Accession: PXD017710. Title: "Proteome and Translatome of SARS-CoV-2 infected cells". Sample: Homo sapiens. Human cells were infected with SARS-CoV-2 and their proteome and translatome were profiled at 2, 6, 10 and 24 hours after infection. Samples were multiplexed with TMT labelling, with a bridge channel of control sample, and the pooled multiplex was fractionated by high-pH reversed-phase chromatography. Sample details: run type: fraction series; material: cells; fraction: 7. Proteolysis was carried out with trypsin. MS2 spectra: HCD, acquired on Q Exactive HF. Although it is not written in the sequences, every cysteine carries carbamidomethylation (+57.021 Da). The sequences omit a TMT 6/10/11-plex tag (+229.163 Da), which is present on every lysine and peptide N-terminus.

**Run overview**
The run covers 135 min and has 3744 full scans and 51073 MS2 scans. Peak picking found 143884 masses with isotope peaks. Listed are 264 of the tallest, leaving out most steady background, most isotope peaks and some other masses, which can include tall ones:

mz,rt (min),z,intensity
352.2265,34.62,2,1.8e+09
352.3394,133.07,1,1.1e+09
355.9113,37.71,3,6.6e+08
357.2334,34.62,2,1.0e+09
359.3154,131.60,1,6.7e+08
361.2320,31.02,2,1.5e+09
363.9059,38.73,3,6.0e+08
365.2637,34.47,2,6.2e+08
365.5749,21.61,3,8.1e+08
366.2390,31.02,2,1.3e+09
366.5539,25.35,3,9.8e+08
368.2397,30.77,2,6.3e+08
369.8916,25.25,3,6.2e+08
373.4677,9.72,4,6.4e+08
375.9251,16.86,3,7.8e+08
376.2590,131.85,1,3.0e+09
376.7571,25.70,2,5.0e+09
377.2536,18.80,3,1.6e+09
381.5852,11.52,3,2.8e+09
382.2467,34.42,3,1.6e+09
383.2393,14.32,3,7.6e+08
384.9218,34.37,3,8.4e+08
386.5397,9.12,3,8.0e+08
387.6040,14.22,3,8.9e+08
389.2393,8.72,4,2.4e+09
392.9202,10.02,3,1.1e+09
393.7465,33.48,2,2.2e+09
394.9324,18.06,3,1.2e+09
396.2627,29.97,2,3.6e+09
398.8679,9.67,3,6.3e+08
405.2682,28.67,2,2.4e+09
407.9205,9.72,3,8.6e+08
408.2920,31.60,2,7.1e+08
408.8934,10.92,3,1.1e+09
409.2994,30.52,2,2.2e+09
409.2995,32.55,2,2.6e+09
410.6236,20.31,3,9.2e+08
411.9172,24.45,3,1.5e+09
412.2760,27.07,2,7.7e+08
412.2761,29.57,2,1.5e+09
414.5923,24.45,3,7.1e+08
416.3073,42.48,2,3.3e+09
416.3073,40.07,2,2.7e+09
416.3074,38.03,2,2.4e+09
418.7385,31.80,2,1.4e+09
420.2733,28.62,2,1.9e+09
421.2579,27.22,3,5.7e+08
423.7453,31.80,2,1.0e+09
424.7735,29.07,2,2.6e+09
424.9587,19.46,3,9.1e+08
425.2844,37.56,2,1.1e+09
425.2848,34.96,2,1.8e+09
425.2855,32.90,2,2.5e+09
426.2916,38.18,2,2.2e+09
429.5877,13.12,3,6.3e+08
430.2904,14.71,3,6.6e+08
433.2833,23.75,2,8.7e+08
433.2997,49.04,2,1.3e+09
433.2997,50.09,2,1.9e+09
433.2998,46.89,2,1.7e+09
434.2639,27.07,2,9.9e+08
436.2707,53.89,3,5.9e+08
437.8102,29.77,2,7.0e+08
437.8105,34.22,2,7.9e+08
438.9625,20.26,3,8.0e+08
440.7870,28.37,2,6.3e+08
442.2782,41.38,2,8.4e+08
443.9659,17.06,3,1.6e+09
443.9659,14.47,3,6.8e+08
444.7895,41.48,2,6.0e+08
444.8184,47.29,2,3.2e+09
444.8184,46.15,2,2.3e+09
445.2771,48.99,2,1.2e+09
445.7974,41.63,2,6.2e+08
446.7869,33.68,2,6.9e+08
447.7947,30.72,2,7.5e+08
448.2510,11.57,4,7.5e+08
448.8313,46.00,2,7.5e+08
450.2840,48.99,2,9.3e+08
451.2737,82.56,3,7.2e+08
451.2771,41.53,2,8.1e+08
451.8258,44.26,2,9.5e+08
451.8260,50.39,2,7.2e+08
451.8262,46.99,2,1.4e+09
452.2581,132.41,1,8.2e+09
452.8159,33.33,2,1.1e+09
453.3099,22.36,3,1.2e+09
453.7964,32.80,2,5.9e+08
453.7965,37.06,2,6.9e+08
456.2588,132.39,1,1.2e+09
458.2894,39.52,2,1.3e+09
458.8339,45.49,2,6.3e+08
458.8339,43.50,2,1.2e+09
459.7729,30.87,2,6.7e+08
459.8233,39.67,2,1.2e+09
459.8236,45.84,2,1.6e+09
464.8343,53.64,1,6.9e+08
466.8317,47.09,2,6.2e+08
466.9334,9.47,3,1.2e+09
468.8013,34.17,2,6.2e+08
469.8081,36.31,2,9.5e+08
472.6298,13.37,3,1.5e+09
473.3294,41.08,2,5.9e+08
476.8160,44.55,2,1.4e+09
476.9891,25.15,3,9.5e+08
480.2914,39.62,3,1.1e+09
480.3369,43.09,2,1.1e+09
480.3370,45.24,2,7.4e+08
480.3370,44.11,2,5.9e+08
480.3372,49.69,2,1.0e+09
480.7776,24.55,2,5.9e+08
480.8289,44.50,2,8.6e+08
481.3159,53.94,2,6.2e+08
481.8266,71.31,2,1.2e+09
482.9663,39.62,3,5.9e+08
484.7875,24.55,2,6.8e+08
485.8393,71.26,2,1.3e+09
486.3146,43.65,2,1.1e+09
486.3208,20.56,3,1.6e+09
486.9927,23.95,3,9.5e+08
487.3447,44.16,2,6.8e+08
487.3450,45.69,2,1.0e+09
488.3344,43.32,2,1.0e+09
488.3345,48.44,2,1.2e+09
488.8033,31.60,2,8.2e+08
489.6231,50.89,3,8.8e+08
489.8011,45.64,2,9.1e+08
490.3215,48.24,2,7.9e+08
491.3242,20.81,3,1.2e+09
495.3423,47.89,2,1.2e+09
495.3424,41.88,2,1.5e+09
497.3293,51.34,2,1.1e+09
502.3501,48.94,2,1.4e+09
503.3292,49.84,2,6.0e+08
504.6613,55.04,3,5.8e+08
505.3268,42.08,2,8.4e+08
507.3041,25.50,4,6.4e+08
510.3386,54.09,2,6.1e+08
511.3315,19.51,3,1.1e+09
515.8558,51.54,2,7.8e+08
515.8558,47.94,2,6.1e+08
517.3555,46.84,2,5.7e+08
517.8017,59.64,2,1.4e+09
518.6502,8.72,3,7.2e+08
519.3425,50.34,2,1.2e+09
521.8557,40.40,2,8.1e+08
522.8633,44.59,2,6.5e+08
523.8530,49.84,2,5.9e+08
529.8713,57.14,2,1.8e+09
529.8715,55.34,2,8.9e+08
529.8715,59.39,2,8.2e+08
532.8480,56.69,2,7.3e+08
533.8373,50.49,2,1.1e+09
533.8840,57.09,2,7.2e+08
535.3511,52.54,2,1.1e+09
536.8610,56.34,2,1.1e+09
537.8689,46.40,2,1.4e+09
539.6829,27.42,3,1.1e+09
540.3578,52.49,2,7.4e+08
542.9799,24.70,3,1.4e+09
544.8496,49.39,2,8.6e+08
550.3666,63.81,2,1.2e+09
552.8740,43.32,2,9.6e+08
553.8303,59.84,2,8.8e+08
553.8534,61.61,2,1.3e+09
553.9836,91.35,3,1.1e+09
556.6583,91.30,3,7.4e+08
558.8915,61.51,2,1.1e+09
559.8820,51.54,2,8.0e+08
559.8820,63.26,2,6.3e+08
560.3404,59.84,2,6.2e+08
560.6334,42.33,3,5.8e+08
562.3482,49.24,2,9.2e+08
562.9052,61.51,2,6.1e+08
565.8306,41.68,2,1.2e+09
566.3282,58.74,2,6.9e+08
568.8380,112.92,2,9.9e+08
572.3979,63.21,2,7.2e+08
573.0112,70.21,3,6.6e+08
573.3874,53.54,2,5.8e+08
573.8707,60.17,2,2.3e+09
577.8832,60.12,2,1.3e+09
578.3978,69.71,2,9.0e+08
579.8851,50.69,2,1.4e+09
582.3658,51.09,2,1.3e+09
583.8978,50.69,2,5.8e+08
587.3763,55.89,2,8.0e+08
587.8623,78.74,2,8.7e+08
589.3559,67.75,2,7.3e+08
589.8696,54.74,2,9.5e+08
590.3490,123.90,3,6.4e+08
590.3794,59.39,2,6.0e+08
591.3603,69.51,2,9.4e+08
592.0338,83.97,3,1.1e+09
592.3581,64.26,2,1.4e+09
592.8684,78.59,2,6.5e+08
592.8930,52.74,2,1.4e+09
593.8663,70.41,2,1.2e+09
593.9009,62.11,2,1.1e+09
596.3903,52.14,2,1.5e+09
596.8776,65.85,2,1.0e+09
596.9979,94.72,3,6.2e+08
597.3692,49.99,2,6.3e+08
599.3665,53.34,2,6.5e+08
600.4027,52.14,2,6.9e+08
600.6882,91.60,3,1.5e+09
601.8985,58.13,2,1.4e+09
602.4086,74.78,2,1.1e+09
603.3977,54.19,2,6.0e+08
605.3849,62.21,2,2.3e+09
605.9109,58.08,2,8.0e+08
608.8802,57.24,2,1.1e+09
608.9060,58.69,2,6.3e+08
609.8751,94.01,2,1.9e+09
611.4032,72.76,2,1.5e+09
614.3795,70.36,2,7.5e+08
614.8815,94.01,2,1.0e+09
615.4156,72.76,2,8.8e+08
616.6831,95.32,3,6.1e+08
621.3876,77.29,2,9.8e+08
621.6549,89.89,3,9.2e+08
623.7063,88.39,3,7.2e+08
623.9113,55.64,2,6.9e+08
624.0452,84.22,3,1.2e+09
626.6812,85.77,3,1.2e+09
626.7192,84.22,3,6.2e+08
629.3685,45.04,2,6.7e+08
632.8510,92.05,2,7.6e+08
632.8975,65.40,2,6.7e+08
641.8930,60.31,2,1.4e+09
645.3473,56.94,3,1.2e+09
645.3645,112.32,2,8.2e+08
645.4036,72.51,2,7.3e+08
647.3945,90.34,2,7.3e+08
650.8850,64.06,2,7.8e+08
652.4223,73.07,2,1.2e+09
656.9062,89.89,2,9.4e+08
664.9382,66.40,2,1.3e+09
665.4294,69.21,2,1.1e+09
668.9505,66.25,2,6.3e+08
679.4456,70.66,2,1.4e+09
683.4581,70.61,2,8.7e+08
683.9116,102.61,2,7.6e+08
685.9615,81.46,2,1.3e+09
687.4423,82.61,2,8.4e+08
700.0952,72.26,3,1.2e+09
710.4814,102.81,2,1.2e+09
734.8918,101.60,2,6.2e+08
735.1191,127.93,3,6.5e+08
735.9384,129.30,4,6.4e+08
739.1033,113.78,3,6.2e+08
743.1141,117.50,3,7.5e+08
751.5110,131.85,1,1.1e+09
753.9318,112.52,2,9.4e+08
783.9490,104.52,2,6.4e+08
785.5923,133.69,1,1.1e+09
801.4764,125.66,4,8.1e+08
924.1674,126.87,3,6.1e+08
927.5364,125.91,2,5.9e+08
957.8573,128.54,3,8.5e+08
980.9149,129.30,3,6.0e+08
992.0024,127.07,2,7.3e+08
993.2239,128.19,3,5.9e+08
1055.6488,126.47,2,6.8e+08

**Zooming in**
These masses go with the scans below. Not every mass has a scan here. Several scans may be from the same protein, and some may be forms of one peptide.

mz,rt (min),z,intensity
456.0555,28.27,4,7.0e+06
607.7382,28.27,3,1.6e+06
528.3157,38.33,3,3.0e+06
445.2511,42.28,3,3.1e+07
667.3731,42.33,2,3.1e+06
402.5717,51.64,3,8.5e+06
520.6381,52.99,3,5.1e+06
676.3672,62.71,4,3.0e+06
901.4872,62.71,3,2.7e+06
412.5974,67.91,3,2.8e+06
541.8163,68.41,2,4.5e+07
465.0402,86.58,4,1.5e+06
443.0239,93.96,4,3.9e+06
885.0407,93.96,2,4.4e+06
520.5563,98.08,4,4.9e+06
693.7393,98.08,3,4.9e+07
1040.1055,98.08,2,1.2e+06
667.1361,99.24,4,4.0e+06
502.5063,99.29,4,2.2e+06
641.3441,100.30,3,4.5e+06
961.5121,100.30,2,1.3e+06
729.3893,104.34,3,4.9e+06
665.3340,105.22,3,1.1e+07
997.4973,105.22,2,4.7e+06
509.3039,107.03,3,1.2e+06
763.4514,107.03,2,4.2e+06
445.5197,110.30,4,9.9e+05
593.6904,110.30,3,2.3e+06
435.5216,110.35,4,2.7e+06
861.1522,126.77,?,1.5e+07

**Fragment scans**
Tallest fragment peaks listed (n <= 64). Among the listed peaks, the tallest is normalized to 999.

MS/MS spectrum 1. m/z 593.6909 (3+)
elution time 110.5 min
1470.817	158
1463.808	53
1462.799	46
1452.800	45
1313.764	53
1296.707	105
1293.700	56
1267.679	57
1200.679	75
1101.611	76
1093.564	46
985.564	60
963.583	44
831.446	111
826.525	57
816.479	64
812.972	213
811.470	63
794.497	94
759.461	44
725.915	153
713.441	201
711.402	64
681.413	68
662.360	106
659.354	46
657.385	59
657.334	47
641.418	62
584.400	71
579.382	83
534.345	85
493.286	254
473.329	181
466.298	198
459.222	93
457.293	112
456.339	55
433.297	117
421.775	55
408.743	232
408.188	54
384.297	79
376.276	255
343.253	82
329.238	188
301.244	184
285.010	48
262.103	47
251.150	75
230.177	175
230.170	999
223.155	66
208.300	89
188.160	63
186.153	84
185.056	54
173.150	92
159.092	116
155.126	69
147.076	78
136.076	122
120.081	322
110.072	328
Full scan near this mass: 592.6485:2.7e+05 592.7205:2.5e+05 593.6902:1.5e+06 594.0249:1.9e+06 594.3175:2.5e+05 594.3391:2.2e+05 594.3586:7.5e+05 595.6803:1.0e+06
What each peak is: 110.07: imm H, 120.08: imm F, 230.17: tag ion, 301.24: a1, 329.24: b1, 376.28: y1, 433.30: y2, 466.30: b2, 493.29: b7^2+, 534.35: y3, 579.38: b3, 657.39: y10^2+, 681.41: y4, 725.92: y11^2+, 794.50: y5, 985.56: b7, 1101.61: y8, 1200.68: y9, 1313.76: y10
Sequences that fit:
1. VHLVGIDIFTGK with a sodium ion in place of a proton (+21.982 Da); the site is not settled 0.90
Protein: Eukaryotic translation initiation factor 5A-1 (EIF5A, P63241) (or a close relative)

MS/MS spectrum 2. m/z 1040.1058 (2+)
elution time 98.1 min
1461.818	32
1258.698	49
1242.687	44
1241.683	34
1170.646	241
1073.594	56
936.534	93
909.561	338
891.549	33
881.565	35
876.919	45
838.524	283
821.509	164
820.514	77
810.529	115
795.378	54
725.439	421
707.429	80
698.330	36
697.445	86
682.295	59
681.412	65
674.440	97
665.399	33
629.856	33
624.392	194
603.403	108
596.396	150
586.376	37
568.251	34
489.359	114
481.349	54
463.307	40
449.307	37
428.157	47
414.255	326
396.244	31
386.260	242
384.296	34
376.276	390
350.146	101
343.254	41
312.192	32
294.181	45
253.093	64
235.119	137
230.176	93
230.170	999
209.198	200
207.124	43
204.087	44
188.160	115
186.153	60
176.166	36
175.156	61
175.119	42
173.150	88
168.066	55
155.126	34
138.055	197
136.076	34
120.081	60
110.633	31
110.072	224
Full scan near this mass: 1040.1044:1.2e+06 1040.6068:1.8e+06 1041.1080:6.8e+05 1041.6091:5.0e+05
What each peak is: 110.07: imm H, 120.08: imm F, 207.12: int. PH-CO, 230.17: tag ion, 235.12: int. PH, 253.09: int. HD, 294.18: int. PLT-H2O, 312.19: int. PLT, 350.15: int. PHD, 376.28: y1, 386.26: a2, 396.24: b2-H2O, 414.26: b2, 489.36: y2, 568.25: int. PHDFA, 586.38: y3-NH3, 596.40: a4, 603.40: y3, 624.39: b4, 629.86: b10^2+, 674.44: y4, 682.30: int. PHDFAN, 697.45: a5, 707.43: b5-H2O, 725.44: b5, 810.53: a6, 820.51: b6-H2O, 821.51: y5, 838.52: b6, 881.57: a7, 891.55: b7-H2O, 909.56: b7, 936.53: y6, 1073.59: y7, 1170.65: y8, 1241.68: y9, 1242.69: y9 M+1, 1258.70: b10
Sequences that fit:
1. PSPLTLAPHDFANIK 0.99
Protein: Coatomer subunit beta (COPB1, P53618)

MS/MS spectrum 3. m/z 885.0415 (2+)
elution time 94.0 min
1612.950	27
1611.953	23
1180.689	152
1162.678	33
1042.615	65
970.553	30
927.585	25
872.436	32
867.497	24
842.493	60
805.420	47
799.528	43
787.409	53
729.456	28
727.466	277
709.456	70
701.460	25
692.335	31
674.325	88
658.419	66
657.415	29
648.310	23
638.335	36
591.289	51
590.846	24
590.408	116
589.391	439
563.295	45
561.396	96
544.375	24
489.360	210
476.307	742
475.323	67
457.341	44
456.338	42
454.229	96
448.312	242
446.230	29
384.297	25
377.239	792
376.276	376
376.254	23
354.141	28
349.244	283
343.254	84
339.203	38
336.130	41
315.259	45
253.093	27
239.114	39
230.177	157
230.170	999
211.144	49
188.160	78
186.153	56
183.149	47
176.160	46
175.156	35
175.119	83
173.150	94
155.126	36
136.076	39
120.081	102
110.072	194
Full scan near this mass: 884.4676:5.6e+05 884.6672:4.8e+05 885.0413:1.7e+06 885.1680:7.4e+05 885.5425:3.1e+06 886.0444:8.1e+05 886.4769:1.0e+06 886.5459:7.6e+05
What each peak is: 110.07: imm H, 120.08: imm F, 183.15: int. LP-CO, 211.14: int. LP, 230.17: tag ion, 239.11: int. HT, 253.09: int. DH, 336.13: int. DHT-H2O, 339.20: int. PLQ, 349.24: a1, 354.14: int. DHT, 376.28: y1, 377.24: b1, 448.31: a2, 454.23: int. PLQD, 476.31: b2, 489.36: y2, 561.40: a3, 589.39: b3, 590.41: y3, 590.85: y8^2+, 591.29: int. PLQDH, 692.34: int. PLQDHT, 709.46: y4-H2O, 727.47: y4, 799.53: b5, 842.49: y5, 927.59: b6, 970.55: y6, 1042.62: b7, 1162.68: y8-H2O, 1180.69: y8
Sequences that fit:
1. FVLPLQDHTIK 0.99
Protein: Coatomer subunit beta (COPB1, P53618)

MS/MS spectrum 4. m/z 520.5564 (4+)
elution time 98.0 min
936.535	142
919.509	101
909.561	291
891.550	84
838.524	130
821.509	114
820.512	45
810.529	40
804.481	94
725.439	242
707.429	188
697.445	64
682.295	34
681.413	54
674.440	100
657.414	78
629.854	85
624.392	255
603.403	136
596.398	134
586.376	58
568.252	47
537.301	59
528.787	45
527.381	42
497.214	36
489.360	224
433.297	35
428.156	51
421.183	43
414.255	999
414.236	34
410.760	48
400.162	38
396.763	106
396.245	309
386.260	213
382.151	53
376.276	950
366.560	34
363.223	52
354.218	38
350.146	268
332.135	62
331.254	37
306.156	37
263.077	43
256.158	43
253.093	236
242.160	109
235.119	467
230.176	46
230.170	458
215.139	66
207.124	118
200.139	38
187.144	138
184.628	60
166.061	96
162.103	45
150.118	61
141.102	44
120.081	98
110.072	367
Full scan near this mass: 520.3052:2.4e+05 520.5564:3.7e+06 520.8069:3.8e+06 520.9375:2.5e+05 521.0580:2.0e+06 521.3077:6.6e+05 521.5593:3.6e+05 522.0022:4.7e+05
The same neutral mass as scan 2, in a different charge state and at about the same time. The peaks in common include that scan's b7, b10^2+, y1, y2, y3, y4, y5 and y6.
What each peak is: 110.07: imm H, 120.08: imm F, 187.14: int. LT-CO, 207.12: int. PH-CO, 215.14: int. LT, 230.17: tag ion, 235.12: int. PH, 253.09: int. HD, 306.16: int. APH, 350.15: int. PHD, 376.28: y1, 386.26: a2, 396.25: b2-H2O, 400.16: int. HDF, 414.26: b2, 421.18: int. APHD, 489.36: y2, 497.21: int. PHDF, 528.79: y7-NH3^2+, 537.30: y7^2+, 568.25: int. PHDFA, 586.38: y3-NH3, 596.40: a4, 603.40: y3, 624.39: b4, 629.85: b10^2+, 657.41: y4-NH3, 674.44: y4, 682.30: int. PHDFAN, 697.45: a5, 707.43: b5-H2O, 725.44: b5, 804.48: y5-NH3, 810.53: a6, 820.51: b6-H2O, 821.51: y5, 838.52: b6, 891.55: b7-H2O, 909.56: b7, 919.51: y6-NH3, 936.54: y6
Sequences that fit:
1. PSPLTLAPHDFANIK 0.99
Protein: Coatomer subunit beta (COPB1, P53618)

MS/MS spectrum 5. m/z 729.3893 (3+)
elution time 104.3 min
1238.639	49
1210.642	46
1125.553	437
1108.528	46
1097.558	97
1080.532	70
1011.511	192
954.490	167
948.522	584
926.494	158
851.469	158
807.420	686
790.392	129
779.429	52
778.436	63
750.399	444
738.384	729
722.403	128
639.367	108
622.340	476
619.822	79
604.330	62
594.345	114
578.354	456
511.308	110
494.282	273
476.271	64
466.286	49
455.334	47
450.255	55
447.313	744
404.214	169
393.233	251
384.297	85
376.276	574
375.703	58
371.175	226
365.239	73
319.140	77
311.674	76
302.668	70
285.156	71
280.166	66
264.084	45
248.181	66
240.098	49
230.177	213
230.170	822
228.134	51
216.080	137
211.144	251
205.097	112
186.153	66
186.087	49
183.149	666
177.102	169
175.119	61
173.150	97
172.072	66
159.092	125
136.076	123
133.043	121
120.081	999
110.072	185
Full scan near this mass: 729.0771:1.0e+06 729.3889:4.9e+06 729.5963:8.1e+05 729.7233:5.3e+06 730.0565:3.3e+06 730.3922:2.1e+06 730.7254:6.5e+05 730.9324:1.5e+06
What each peak is: 120.08: imm F, 133.04: imm C(cam), 136.08: imm Y, 172.07: int. GN, 177.10: int. GF-CO, 183.15: int. LP-CO, 186.09: int. QG, 205.10: int. GF, 211.14: int. LP, 228.13: int. NL, 230.17: tag ion, 285.16: int. GNL, 319.14: int. FGN, 365.24: a1, 371.18: int. PIC, 376.28: y1, 393.23: b1, 447.31: y2, 466.29: a2, 476.27: b2-H2O, 494.28: b2, 578.35: y3, 594.35: a3, 604.33: b3-H2O, 622.34: b3, 722.40: a4, 738.38: y4, 750.40: b4, 779.43: a5, 790.39: b5-NH3, 807.42: b5, 851.47: y5, 926.49: a6, 948.52: y6, 954.49: b6, 1011.51: b7, 1097.56: a8, 1108.53: b8-NH3, 1125.55: b8, 1210.64: a9, 1238.64: b9
Sequences that fit:
1. YTQQGFGNLPICMAK 0.99
Protein: Monofunctional C1-tetrahydrofolate synthase, mitochondrial (MTHFD1L, Q6UB35)

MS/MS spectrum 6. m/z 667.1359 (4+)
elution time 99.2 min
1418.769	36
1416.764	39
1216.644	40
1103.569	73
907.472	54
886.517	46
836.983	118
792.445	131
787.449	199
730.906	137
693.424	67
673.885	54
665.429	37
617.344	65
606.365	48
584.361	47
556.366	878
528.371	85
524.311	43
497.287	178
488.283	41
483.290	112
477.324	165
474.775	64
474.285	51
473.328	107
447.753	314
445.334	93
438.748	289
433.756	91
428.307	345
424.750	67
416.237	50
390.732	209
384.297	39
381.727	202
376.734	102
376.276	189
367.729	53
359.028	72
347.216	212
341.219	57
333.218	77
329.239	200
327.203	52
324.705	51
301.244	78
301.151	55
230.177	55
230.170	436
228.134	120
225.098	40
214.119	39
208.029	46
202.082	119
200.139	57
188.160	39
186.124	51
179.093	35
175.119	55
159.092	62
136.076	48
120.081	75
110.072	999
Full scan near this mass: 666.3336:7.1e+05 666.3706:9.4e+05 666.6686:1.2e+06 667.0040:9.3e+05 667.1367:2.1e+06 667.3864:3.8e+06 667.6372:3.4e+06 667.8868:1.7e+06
What each peak is: 110.07: imm H, 159.09: imm W, 186.12: int. NV-CO, 200.14: int. VQ-CO, 202.08: int. SN, 214.12: int. NV, 225.10: int. HS, 228.13: int. VQ, 230.17: tag ion, 301.15: int. SNV, 301.24: a1, 327.20: int. VIN, 329.24: b1, 341.22: int. INL, 347.22: b4^2+, 376.28: y1, 381.73: b5-H2O^2+, 390.73: b5^2+, 428.31: b2, 438.75: b6-H2O^2+, 447.75: b6^2+, 477.32: y2, 488.28: b7-H2O^2+, 497.29: b7^2+, 528.37: a3, 556.37: b3, 606.37: y3, 617.34: y8^2+, 665.43: a4, 673.89: y9^2+, 693.42: b4, 730.91: y10^2+, 787.45: y11^2+, 792.45: y4, 836.98: y12^2+, 886.52: y13^2+, 907.47: y5, 1103.57: y7-NH3, 1216.64: y8-NH3
Sequences that fit:
1. VVQHSNVVINLIGRDWETK 0.99
Protein: NADH dehydrogenase [ubiquinone] 1 alpha subcomplex subunit 9, mitochondrial (NDUFA9, Q16795)

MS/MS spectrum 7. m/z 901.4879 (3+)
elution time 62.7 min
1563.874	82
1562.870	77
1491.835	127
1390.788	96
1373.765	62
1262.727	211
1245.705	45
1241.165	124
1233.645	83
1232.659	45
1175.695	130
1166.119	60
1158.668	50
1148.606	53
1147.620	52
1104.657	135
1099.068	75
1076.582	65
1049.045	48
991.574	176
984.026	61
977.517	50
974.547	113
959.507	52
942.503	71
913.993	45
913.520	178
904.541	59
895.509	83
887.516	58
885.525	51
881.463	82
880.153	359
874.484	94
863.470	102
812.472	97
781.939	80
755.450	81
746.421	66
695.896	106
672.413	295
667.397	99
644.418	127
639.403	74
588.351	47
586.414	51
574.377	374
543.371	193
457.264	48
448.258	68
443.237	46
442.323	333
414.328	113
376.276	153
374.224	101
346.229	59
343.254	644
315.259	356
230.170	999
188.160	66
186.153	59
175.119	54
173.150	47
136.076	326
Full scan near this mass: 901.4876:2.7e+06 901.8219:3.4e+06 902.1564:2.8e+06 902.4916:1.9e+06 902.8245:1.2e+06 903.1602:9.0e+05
What each peak is: 136.08: imm Y, 230.17: tag ion, 315.26: a1, 343.25: b1, 376.28: y1, 414.33: a2, 442.32: b2, 543.37: b3, 574.38: y3, 588.35: y9^2+, 644.42: a4, 672.41: b4, 695.90: y11^2+, 746.42: y12^2+, 755.45: b5-CH4SO, 781.94: y13^2+, 812.47: b6-CH4SO, 863.47: y14^2+, 880.15: prec-CH4SO^3+, 887.52: y6-NH3, 904.54: y6, 913.52: b7-CH4SO, 913.99: y15^2+, 942.50: y16^2+, 959.51: b7-H2O, 974.55: y7-NH3, 977.52: b7, 991.57: y7, 1076.58: b8-CH4SO, 1104.66: y8, 1147.62: b9-CH4SO, 1158.67: y9-NH3, 1175.70: y9, 1245.71: y10-NH3, 1262.73: y10, 1373.77: y11-NH3, 1390.79: y11, 1491.84: y12, 1562.87: y13, 1563.87: y13 M+1
Sequences that fit:
1. LVTEM[Oxidation]GTYATQSALSSSRPTK 0.99
Protein: Coatomer subunit beta (COPB1, P53618)

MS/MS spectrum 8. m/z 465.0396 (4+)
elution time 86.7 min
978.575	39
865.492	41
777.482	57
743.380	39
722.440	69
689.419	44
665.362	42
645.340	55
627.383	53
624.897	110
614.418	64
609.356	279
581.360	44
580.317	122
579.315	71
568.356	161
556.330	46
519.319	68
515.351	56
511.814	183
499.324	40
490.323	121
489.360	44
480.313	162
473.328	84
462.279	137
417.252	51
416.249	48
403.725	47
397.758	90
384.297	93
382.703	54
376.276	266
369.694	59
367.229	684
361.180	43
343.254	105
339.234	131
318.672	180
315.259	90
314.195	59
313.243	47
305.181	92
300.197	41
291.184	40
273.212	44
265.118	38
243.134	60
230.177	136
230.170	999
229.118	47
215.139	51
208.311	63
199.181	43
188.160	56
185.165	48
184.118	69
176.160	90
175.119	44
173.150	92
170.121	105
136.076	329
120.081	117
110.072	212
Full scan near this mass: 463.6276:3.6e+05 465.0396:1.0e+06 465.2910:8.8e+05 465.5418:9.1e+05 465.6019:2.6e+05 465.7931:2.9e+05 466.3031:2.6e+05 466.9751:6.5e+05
What each peak is: 110.07: imm H, 136.08: imm Y, 184.12: b1^2+, 215.14: int. LE-CO, 229.12: int. VE, 230.17: tag ion, 243.13: int. LE, 305.18: b3^2+, 339.23: a1, 367.23: b1, 376.28: y1, 397.76: y4^2+, 462.28: y5^2+, 480.31: b2, 511.81: y6^2+, 515.35: y2-NH3, 568.36: y7^2+, 581.36: a3, 609.36: b3, 614.42: y3-NH3, 624.90: y8^2+, 689.42: y9^2+, 722.44: b4, 777.48: y4-NH3
Sequences that fit:
1. HLELLVEYVRK 0.99
Protein: Ubiquinol-cytochrome c reductase complex assembly factor 1 (UQCC1, Q9NVA1)

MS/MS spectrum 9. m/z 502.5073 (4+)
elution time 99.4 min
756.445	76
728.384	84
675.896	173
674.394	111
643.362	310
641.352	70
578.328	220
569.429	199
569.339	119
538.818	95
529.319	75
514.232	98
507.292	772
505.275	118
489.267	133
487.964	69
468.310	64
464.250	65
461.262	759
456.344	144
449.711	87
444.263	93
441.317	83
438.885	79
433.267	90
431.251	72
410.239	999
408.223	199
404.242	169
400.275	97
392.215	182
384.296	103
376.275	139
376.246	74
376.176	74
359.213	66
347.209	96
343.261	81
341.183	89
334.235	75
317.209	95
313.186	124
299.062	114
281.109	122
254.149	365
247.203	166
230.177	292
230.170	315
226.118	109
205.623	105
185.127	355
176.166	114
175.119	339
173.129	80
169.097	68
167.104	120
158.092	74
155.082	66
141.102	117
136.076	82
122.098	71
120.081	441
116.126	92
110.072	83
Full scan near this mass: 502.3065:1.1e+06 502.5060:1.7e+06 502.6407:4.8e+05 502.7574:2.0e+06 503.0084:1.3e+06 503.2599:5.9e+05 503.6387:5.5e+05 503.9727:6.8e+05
What each peak is: no assignments
Sequences that fit: not identified

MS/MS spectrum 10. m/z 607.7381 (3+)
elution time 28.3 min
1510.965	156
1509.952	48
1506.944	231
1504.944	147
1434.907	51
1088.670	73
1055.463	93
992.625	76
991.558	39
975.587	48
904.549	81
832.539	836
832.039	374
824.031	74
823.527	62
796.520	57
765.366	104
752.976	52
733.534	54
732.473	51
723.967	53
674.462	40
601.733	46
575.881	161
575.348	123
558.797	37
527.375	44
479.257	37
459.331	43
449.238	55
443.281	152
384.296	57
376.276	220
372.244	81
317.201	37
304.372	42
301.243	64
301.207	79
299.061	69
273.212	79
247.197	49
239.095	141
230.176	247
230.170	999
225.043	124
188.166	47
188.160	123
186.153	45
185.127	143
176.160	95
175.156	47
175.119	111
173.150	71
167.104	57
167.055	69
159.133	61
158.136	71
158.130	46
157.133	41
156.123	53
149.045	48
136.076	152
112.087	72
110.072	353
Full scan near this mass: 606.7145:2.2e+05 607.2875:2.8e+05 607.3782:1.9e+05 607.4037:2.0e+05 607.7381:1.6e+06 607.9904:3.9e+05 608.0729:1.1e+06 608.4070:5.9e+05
What each peak is: 230.17: tag ion, 317.20: b1, 376.28: y1, 459.33: y4^2+, 601.73: prec-H2O^3+, 674.46: b2, 733.53: y2, 904.55: b4, 975.59: b5, 1088.67: b6
Sequences that fit:
1. SKTEALKK 0.90
Protein: Coatomer subunit beta (COPB1, P53618)

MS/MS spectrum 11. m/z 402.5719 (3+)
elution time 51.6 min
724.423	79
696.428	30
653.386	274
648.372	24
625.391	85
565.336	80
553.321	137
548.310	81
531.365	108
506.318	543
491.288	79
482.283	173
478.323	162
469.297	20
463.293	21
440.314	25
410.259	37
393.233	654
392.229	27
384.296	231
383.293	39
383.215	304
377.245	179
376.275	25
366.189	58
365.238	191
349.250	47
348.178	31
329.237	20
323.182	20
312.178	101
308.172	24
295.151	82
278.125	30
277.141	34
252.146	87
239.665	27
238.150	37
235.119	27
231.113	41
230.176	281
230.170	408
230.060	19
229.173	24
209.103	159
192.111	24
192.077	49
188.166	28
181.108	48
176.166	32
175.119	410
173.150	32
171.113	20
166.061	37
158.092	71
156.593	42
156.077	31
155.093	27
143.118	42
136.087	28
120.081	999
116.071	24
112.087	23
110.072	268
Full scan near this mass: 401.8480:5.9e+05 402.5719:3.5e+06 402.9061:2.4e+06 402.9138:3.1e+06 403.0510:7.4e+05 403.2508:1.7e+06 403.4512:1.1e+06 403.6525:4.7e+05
What each peak is: 110.07: imm H, 112.09: imm R-NH3, 120.08: imm F, 143.12: int. AV-CO, 156.59: y2^2+, 158.09: y1-NH3, 171.11: int. AV, 175.12: y1, 181.11: int. AH-CO, 192.11: y3^2+, 209.10: int. AH, 230.17: tag ion, 295.15: y2-NH3, 308.17: int. VAH, 312.18: y2, 365.24: a1, 366.19: y3-NH3, 383.22: y3, 393.23: b1, 478.32: a2, 482.28: y4, 506.32: b2, 553.32: y5, 625.39: a3, 653.39: b3, 696.43: a4, 724.42: b4
Sequences that fit:
1. YIFAVAHR 0.99
Protein: NADH dehydrogenase [ubiquinone] 1 alpha subcomplex subunit 9, mitochondrial (NDUFA9, Q16795)

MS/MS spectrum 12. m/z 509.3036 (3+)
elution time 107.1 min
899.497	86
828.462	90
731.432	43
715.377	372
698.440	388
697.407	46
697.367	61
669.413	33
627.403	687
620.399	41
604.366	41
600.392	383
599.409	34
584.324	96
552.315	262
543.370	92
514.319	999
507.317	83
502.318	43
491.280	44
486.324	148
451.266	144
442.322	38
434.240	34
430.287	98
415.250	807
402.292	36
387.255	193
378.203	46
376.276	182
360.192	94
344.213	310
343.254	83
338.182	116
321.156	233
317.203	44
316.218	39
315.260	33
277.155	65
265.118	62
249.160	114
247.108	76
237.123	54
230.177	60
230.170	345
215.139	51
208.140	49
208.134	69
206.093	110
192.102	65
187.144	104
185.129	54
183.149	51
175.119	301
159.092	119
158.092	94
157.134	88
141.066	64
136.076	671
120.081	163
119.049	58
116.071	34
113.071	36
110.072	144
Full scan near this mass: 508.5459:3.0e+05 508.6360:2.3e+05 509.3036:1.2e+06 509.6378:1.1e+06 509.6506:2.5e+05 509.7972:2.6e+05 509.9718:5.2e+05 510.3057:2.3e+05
What each peak is: 136.08: imm Y, 157.13: int. LA-CO, 158.09: y1-NH3, 175.12: y1, 185.13: int. LA, 187.14: int. TI-CO, 215.14: int. TI, 230.17: tag ion, 237.12: int. YT-CO, 247.11: int. YT-H2O, 249.16: int. IY-CO, 265.12: int. YT, 277.16: int. IY, 316.22: a1, 321.16: y2-NH3, 338.18: y2, 344.21: b1, 360.19: int. IYT-H2O, 378.20: int. IYT, 387.26: a2, 415.25: b2, 434.24: y3-NH3, 451.27: y3, 486.32: a3, 514.32: b3, 552.32: y4, 599.41: a4, 627.40: b4, 697.37: y5-H2O, 698.44: b5, 715.38: y5, 828.46: y6, 899.50: y7
Sequences that fit:
1. NAVLAIYTIYR 0.99
Protein: Coatomer subunit beta (COPB1, P53618)

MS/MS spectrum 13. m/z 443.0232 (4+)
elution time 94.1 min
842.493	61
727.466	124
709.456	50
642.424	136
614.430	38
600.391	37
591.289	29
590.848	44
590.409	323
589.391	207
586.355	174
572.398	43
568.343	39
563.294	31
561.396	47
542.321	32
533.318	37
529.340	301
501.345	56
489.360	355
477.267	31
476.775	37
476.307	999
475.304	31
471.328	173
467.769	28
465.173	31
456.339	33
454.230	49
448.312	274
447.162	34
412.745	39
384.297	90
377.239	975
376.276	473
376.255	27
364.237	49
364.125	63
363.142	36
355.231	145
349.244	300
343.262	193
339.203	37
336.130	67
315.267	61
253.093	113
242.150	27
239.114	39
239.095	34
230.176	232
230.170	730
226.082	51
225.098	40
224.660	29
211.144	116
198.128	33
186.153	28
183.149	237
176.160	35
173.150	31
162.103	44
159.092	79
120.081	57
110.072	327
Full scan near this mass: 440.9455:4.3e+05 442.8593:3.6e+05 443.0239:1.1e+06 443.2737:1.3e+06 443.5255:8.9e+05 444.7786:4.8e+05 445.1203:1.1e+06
Same neutral mass as scan 3, in a different charge state and at about the same time. The peaks in common include scan 3's b2, b3, y1, y2, y3, y4, y5 and y8^2+.
What each peak is: 110.07: imm H, 120.08: imm F, 183.15: int. LP-CO, 211.14: int. LP, 225.10: int. DH-CO, 230.17: tag ion, 239.11: int. HT, 242.15: int. LQ, 253.09: int. DH, 339.20: int. PLQ, 349.24: a1, 355.23: y4-H2O^2+, 364.24: y4^2+, 376.28: y1, 377.24: b1, 412.75: y5-H2O^2+, 448.31: a2, 454.23: int. PLQD, 476.31: b2, 476.78: y6-H2O^2+, 477.27: y6-NH3^2+, 489.36: y2, 533.32: y7-H2O^2+, 542.32: y7^2+, 561.40: a3, 572.40: y3-H2O, 589.39: b3, 590.41: y3, 590.85: y8^2+, 591.29: int. PLQDH, 709.46: y4-H2O, 727.47: y4, 842.49: y5
Sequences that fit:
1. FVLPLQDHTIK 0.99
Protein: Coatomer subunit beta (COPB1, P53618)

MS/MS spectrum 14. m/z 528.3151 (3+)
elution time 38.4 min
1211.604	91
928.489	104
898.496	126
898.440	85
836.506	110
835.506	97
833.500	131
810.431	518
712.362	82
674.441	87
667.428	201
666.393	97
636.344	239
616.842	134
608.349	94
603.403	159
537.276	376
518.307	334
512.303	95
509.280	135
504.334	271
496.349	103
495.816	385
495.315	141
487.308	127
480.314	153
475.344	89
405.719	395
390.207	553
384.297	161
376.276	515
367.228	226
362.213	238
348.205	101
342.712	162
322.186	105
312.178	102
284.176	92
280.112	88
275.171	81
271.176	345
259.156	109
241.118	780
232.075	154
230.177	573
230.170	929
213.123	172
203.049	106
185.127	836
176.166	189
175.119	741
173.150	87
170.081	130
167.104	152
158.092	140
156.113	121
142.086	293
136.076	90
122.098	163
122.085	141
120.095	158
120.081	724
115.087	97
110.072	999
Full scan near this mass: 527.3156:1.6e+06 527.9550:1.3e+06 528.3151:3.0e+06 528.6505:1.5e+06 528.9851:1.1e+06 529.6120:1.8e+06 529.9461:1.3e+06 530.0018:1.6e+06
What each peak is: 110.07: imm H, 230.17: tag ion, 275.17: b3-H2O^2+, 284.18: b3^2+, 348.21: b5^2+, 367.23: b1, 376.28: y1, 405.72: b6^2+, 480.31: b2, 487.31: y2-NH3, 504.33: y2, 603.40: y3, 674.44: y4, 810.43: b6
Sequences that fit:
1. HLSAGDVAVQK 0.99
Protein: Polypeptide N-acetylgalactosaminyltransferase 10 (GALNT10, Q86SR1)

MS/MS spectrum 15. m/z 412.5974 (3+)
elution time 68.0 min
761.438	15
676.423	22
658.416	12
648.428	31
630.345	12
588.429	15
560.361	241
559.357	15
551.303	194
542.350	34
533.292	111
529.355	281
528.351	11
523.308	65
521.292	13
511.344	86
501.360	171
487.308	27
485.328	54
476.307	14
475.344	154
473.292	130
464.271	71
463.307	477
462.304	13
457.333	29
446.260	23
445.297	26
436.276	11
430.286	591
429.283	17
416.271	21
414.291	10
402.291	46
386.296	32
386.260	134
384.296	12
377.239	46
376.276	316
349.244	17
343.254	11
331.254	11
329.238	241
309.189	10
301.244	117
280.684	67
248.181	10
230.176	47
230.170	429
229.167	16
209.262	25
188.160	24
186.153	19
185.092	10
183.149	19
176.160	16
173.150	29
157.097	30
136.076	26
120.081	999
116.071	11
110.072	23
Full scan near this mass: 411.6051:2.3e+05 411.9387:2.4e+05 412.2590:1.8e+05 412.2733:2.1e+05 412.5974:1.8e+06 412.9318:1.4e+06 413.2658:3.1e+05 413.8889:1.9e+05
What each peak is: 120.08: imm F, 157.10: int. PS-CO, 185.09: int. PS, 230.17: tag ion, 280.68: y3^2+, 301.24: a1, 329.24: b1, 376.28: y1, 402.29: a2, 430.29: b2, 445.30: y2-H2O, 463.31: y2, 501.36: a3, 511.34: b3-H2O, 529.36: b3, 542.35: y3-H2O, 560.36: y3, 648.43: a4, 658.42: b4-H2O, 676.42: b4
Sequences that fit:
1. VTVFPSK 0.95
Protein: Integrin alpha-6 (ITGA6, P23229)

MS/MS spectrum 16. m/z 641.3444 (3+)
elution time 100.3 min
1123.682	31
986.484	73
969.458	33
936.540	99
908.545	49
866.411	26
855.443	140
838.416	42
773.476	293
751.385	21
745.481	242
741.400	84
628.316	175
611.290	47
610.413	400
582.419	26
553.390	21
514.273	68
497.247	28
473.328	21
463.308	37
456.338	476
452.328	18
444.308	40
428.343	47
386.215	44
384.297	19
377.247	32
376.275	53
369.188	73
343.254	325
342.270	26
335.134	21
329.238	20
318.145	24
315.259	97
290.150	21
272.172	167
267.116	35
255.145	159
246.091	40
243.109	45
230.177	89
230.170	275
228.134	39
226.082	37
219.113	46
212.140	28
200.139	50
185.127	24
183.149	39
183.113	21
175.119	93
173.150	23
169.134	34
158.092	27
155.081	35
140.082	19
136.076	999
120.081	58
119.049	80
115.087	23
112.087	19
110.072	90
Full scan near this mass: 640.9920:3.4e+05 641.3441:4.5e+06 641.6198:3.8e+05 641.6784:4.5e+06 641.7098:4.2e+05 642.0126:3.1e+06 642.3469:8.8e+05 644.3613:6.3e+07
What each peak is: 112.09: imm R-NH3, 136.08: imm Y, 155.08: int. PG, 158.09: y1-NH3, 175.12: y1, 200.14: int. NL-CO, 228.13: int. NL, 230.17: tag ion, 243.11: int. NQ, 246.09: int. MN, 255.15: y2-NH3, 272.17: y2, 315.26: a1, 318.15: int. PGY, 343.25: b1, 369.19: y3-NH3, 386.22: y3, 428.34: a2, 456.34: b2, 497.25: y4-NH3, 514.27: y4, 553.39: b3, 582.42: a4, 610.41: b4, 611.29: y5-NH3, 628.32: y5, 741.40: y6, 745.48: a5, 773.48: b5, 838.42: y7-NH3, 855.44: y7, 908.55: a6, 936.54: b6, 969.46: y8-NH3, 986.48: y8
Sequences that fit:
1. LLPGYYMNLNQNPR 0.99
Protein: Phosphatidylinositol 4-phosphate 5-kinase type-1 alpha (PIP5K1A, Q99755) (or a close relative)

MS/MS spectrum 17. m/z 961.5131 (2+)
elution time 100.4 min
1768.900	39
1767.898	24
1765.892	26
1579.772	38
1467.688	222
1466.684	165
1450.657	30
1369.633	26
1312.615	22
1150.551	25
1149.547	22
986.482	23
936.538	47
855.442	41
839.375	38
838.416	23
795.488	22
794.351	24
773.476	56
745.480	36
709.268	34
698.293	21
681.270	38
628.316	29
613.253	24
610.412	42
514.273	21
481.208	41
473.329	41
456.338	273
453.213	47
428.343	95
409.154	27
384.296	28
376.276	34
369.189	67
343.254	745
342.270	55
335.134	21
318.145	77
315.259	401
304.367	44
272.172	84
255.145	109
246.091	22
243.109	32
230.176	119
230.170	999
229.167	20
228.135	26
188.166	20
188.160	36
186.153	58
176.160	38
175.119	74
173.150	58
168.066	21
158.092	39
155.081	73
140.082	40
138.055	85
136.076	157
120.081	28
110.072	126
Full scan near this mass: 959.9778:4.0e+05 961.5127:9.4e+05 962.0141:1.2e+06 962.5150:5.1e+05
The same neutral mass as scan 16, in a different charge state and at about the same time. Recurring here: that scan's b5, b6, y1, y2, y4, y5, y7 and y8.
What each peak is: 136.08: imm Y, 155.08: int. PG, 158.09: y1-NH3, 175.12: y1, 228.14: int. NL, 230.17: tag ion, 243.11: int. NQ, 246.09: int. MN, 255.15: y2-NH3, 272.17: y2, 315.26: a1, 318.15: int. PGY, 343.25: b1, 369.19: y3-NH3, 409.15: int. YMN, 428.34: a2, 456.34: b2, 481.21: int. PGYY, 514.27: y4, 610.41: b4, 628.32: y5, 745.48: a5, 773.48: b5, 838.42: y7-NH3, 855.44: y7, 936.54: b6, 986.48: y8, 1149.55: y9, 1150.55: y9 M+1, 1312.62: y10, 1369.63: y11, 1466.68: y12, 1467.69: y12 M+1, 1579.77: y13
Sequences that fit:
1. LLPGYYMNLNQNPR 0.99
Protein: Phosphatidylinositol 4-phosphate 5-kinase type-1 alpha (PIP5K1A, Q99755) (or a close relative)

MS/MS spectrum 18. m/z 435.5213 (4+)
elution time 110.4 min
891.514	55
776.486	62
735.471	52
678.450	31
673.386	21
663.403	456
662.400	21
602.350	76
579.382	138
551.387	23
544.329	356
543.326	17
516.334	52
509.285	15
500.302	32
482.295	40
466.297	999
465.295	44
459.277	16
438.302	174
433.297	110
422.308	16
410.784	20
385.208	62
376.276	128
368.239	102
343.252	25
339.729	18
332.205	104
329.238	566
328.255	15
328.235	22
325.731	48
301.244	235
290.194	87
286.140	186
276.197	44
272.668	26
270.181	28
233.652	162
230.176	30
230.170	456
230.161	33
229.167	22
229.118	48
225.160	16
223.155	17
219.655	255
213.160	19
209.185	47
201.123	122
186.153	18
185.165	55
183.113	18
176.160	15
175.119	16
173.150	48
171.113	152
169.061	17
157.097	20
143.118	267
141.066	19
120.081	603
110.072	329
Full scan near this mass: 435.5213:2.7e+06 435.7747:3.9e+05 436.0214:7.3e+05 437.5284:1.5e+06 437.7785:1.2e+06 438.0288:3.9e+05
Relative to scan 1, the neutral mass is about 39.99 Da lighter. The peaks in common include scan 1's b1, b2, b3, y1 and y2.
What each peak is: 110.07: imm H, 120.08: imm F, 141.07: int. T[Dehydrated]G, 143.12: int. GI-CO, 157.10: int. VG, 171.11: int. GI, 185.17: int. LV-CO, 201.12: int. ID-CO, 213.16: int. LV, 229.12: int. ID, 230.17: tag ion, 233.65: b2^2+, 270.18: int. LVG, 286.14: int. GID, 290.19: b3^2+, 301.24: a1, 329.24: b1, 332.21: y4^2+, 339.73: b4^2+, 368.24: b5^2+, 376.28: y1, 385.21: int. VGID, 433.30: y2, 438.30: a2, 466.30: b2, 482.30: b7^2+, 516.33: y3, 551.39: a3, 579.38: b3, 663.40: y4, 678.45: b4, 735.47: b5, 776.49: y5, 891.51: y6
Sequences that fit:
1. VHLVGIDIFT[Dehydrated]GK 0.90
Protein: Eukaryotic translation initiation factor 5A-1 (EIF5A, P63241) (or a close relative)

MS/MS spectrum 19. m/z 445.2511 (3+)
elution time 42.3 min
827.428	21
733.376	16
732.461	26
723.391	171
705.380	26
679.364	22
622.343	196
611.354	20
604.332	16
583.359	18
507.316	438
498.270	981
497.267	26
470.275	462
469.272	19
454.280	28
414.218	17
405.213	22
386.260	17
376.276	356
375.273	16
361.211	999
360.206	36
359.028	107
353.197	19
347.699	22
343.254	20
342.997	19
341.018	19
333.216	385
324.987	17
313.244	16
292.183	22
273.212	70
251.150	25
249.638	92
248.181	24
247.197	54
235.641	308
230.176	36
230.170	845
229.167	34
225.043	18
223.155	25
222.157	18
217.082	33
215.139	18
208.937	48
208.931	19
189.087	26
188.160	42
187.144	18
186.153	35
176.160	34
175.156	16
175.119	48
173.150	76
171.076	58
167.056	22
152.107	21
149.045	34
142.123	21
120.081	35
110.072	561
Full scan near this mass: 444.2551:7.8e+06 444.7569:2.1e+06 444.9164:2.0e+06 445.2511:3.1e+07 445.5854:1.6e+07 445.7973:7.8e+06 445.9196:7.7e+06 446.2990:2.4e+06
What each peak is: 110.07: imm H, 187.14: int. IT-CO, 189.09: int. TD-CO, 215.14: int. IT, 217.08: int. TD, 223.16: int. HI-CO, 230.17: tag ion, 249.64: b2^2+, 251.15: int. HI, 333.22: a1, 347.70: b4-H2O^2+, 353.20: y4-H2O^2+, 361.21: b1, 376.28: y1, 405.21: b5-H2O^2+, 414.22: b5^2+, 470.28: a2, 498.27: b2, 507.32: y2, 583.36: a3, 604.33: y3-H2O, 611.35: b3, 622.34: y3, 705.38: y4-H2O, 723.39: y4, 827.43: b5
Sequences that fit:
1. MHITDMK 0.99
Protein: NADH dehydrogenase [ubiquinone] 1 alpha subcomplex subunit 9, mitochondrial (NDUFA9, Q16795)

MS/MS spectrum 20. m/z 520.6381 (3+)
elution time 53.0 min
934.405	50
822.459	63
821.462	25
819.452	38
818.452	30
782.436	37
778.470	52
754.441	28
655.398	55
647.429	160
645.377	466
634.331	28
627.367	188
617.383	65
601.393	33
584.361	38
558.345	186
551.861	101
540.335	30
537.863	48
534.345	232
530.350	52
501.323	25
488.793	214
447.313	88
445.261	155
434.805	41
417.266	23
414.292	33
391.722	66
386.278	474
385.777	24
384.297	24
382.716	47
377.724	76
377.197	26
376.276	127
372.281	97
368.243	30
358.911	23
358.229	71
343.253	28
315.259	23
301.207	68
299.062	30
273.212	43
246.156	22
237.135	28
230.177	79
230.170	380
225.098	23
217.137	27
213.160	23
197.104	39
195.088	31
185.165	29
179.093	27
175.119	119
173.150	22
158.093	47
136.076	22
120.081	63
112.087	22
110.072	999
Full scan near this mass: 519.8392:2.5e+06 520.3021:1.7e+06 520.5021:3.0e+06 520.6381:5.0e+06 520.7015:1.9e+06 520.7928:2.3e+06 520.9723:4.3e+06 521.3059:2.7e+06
What each peak is: 110.07: imm H, 197.10: int. SH-CO, 225.10: int. SH, 230.17: tag ion, 358.23: b1, 376.28: y1, 382.72: b5-H2O^2+, 391.72: b5^2+, 417.27: a2, 445.26: b2, 447.31: y2, 530.35: a3, 534.35: y3, 540.34: b3-H2O, 558.35: b3, 617.38: a4, 627.37: b4-H2O, 645.38: b4, 647.43: y4, 754.44: a5, 778.47: y5, 782.44: b5
Sequences that fit:
1. QSLSHMLSAK 0.99
Protein: Coatomer subunit beta (COPB1, P53618)

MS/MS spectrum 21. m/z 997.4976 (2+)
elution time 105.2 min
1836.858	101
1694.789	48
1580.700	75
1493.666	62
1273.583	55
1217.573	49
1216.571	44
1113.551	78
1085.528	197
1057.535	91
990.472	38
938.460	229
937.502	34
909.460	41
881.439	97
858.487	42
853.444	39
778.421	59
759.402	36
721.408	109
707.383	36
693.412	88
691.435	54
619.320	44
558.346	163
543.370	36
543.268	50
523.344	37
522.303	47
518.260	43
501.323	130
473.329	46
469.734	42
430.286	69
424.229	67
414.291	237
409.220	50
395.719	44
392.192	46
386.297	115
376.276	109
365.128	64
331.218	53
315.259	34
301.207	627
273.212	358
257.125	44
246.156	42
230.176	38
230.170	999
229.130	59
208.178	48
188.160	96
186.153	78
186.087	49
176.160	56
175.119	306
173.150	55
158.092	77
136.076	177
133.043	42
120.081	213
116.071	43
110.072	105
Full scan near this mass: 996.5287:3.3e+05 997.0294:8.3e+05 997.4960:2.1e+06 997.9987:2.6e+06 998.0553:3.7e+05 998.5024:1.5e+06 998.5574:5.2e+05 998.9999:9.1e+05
What each peak is: 120.08: imm F, 133.04: imm C(cam), 136.08: imm Y, 158.09: y1-NH3, 175.12: y1, 186.09: int. AN, 229.13: y2-NH3, 230.17: tag ion, 246.16: y2, 257.13: int. AAN, 273.21: a1, 301.21: b1, 365.13: int. CGF, 386.30: a2, 392.19: y3-NH3, 409.22: y3, 414.29: b2, 473.33: a3, 501.32: b3, 522.30: y4, 558.35: b4, 619.32: y5-NH3, 693.41: a5, 707.38: y6, 721.41: b5, 778.42: y7, 853.44: a6, 881.44: b6, 909.46: y8, 938.46: b7, 1057.54: a8, 1085.53: b8, 1113.55: y10, 1216.57: b9, 1217.57: b9 M+1, 1273.58: y11, 1493.67: y13, 1580.70: y14
Sequences that fit:
1. ALSGYCGFMAANLYAR 0.99
Protein: Coatomer subunit beta (COPB1, P53618)

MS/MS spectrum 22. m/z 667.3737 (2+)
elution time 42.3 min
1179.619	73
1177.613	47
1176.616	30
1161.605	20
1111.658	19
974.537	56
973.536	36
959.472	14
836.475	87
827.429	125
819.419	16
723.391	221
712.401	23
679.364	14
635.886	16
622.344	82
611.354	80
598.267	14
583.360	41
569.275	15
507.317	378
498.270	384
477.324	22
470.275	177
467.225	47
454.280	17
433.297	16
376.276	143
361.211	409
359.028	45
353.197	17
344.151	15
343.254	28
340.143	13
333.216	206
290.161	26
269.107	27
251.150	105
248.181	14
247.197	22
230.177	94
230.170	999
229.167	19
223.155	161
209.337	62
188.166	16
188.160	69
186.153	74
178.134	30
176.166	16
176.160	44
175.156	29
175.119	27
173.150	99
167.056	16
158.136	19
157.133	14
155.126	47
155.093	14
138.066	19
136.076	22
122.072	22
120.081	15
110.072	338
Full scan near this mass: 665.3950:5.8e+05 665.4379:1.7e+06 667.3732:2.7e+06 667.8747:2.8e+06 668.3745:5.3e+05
The same neutral mass as scan 19, at another charge and at about the same time. The peaks in common include that scan's b1, b2, b3, b5, y1, y2, y3 and y4.
What each peak is: 110.07: imm H, 223.16: int. HI-CO, 230.17: tag ion, 251.15: int. HI, 333.22: a1, 353.20: y4-H2O^2+, 361.21: b1, 376.28: y1, 467.23: int. HITD, 470.28: a2, 498.27: b2, 507.32: y2, 583.36: a3, 611.35: b3, 622.34: y3, 712.40: b4, 723.39: y4, 827.43: b5, 836.48: y5, 973.54: y6
Sequences that fit:
1. MHITDMK 0.99
Protein: NADH dehydrogenase [ubiquinone] 1 alpha subcomplex subunit 9, mitochondrial (NDUFA9, Q16795)

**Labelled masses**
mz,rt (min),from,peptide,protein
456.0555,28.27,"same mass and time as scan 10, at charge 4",SKTEALKK,COPB1
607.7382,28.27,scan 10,SKTEALKK,COPB1
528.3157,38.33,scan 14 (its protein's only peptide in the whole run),HLSAGDVAVQK,GALNT10 (rests on one peptide)
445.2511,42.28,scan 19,MHITDMK,NDUFA9
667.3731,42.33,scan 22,MHITDMK,NDUFA9
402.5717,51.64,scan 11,YIFAVAHR,NDUFA9
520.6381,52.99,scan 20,QSLSHMLSAK,COPB1
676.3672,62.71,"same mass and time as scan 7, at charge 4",LVTEM[Oxidation]GTYATQSALSSSRPTK,COPB1
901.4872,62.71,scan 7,LVTEM[Oxidation]GTYATQSALSSSRPTK,COPB1
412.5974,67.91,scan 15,VTVFPSK,ITGA6
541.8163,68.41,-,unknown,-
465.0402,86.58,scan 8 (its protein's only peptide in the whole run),HLELLVEYVRK,UQCC1 (rests on one peptide)
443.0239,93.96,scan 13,FVLPLQDHTIK,COPB1
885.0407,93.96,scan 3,FVLPLQDHTIK,COPB1
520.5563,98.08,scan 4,PSPLTLAPHDFANIK,COPB1
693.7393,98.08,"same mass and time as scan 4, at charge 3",PSPLTLAPHDFANIK,COPB1
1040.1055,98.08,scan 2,PSPLTLAPHDFANIK,COPB1
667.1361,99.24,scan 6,VVQHSNVVINLIGRDWETK,NDUFA9
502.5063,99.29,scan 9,unknown,-
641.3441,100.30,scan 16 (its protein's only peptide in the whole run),LLPGYYMNLNQNPR,PIP5K1A (or a close relative) (rests on one peptide)
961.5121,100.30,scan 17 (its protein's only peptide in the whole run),LLPGYYMNLNQNPR,PIP5K1A (or a close relative) (rests on one peptide)
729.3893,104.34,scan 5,YTQQGFGNLPICMAK,MTHFD1L
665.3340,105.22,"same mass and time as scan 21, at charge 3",ALSGYCGFMAANLYAR,COPB1
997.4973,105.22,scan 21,ALSGYCGFMAANLYAR,COPB1
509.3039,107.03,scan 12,NAVLAIYTIYR,COPB1
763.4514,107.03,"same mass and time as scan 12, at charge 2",NAVLAIYTIYR,COPB1
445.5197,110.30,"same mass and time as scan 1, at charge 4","VHLVGIDIFTGK plus a sodium ion in place of a proton (+21.982 Da), site not determined",EIF5A (or a close relative)
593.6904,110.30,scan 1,"VHLVGIDIFTGK, carrying a sodium ion in place of a proton (+21.982 Da) at an undetermined site",EIF5A (or a close relative)
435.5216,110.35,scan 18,VHLVGIDIFT[Dehydrated]GK,EIF5A (or a close relative)
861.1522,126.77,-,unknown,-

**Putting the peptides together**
- Scans 2, 3, 4, 7, 10, 12, 13, 20 and 21: 7 peptides of Coatomer subunit beta (COPB1, P53618). These scans cover residues 37-44, 65-75, 154-164, 514-534, 637-646, 772-786 and 883-898 of its 953 residues.
- Scans 6, 11, 19 and 22: 3 peptides of NADH dehydrogenase [ubiquinone] 1 alpha subcomplex subunit 9, mitochondrial (NDUFA9, Q16795). These scans cover residues 119-137, 279-286 and 322-328 of its 377 residues.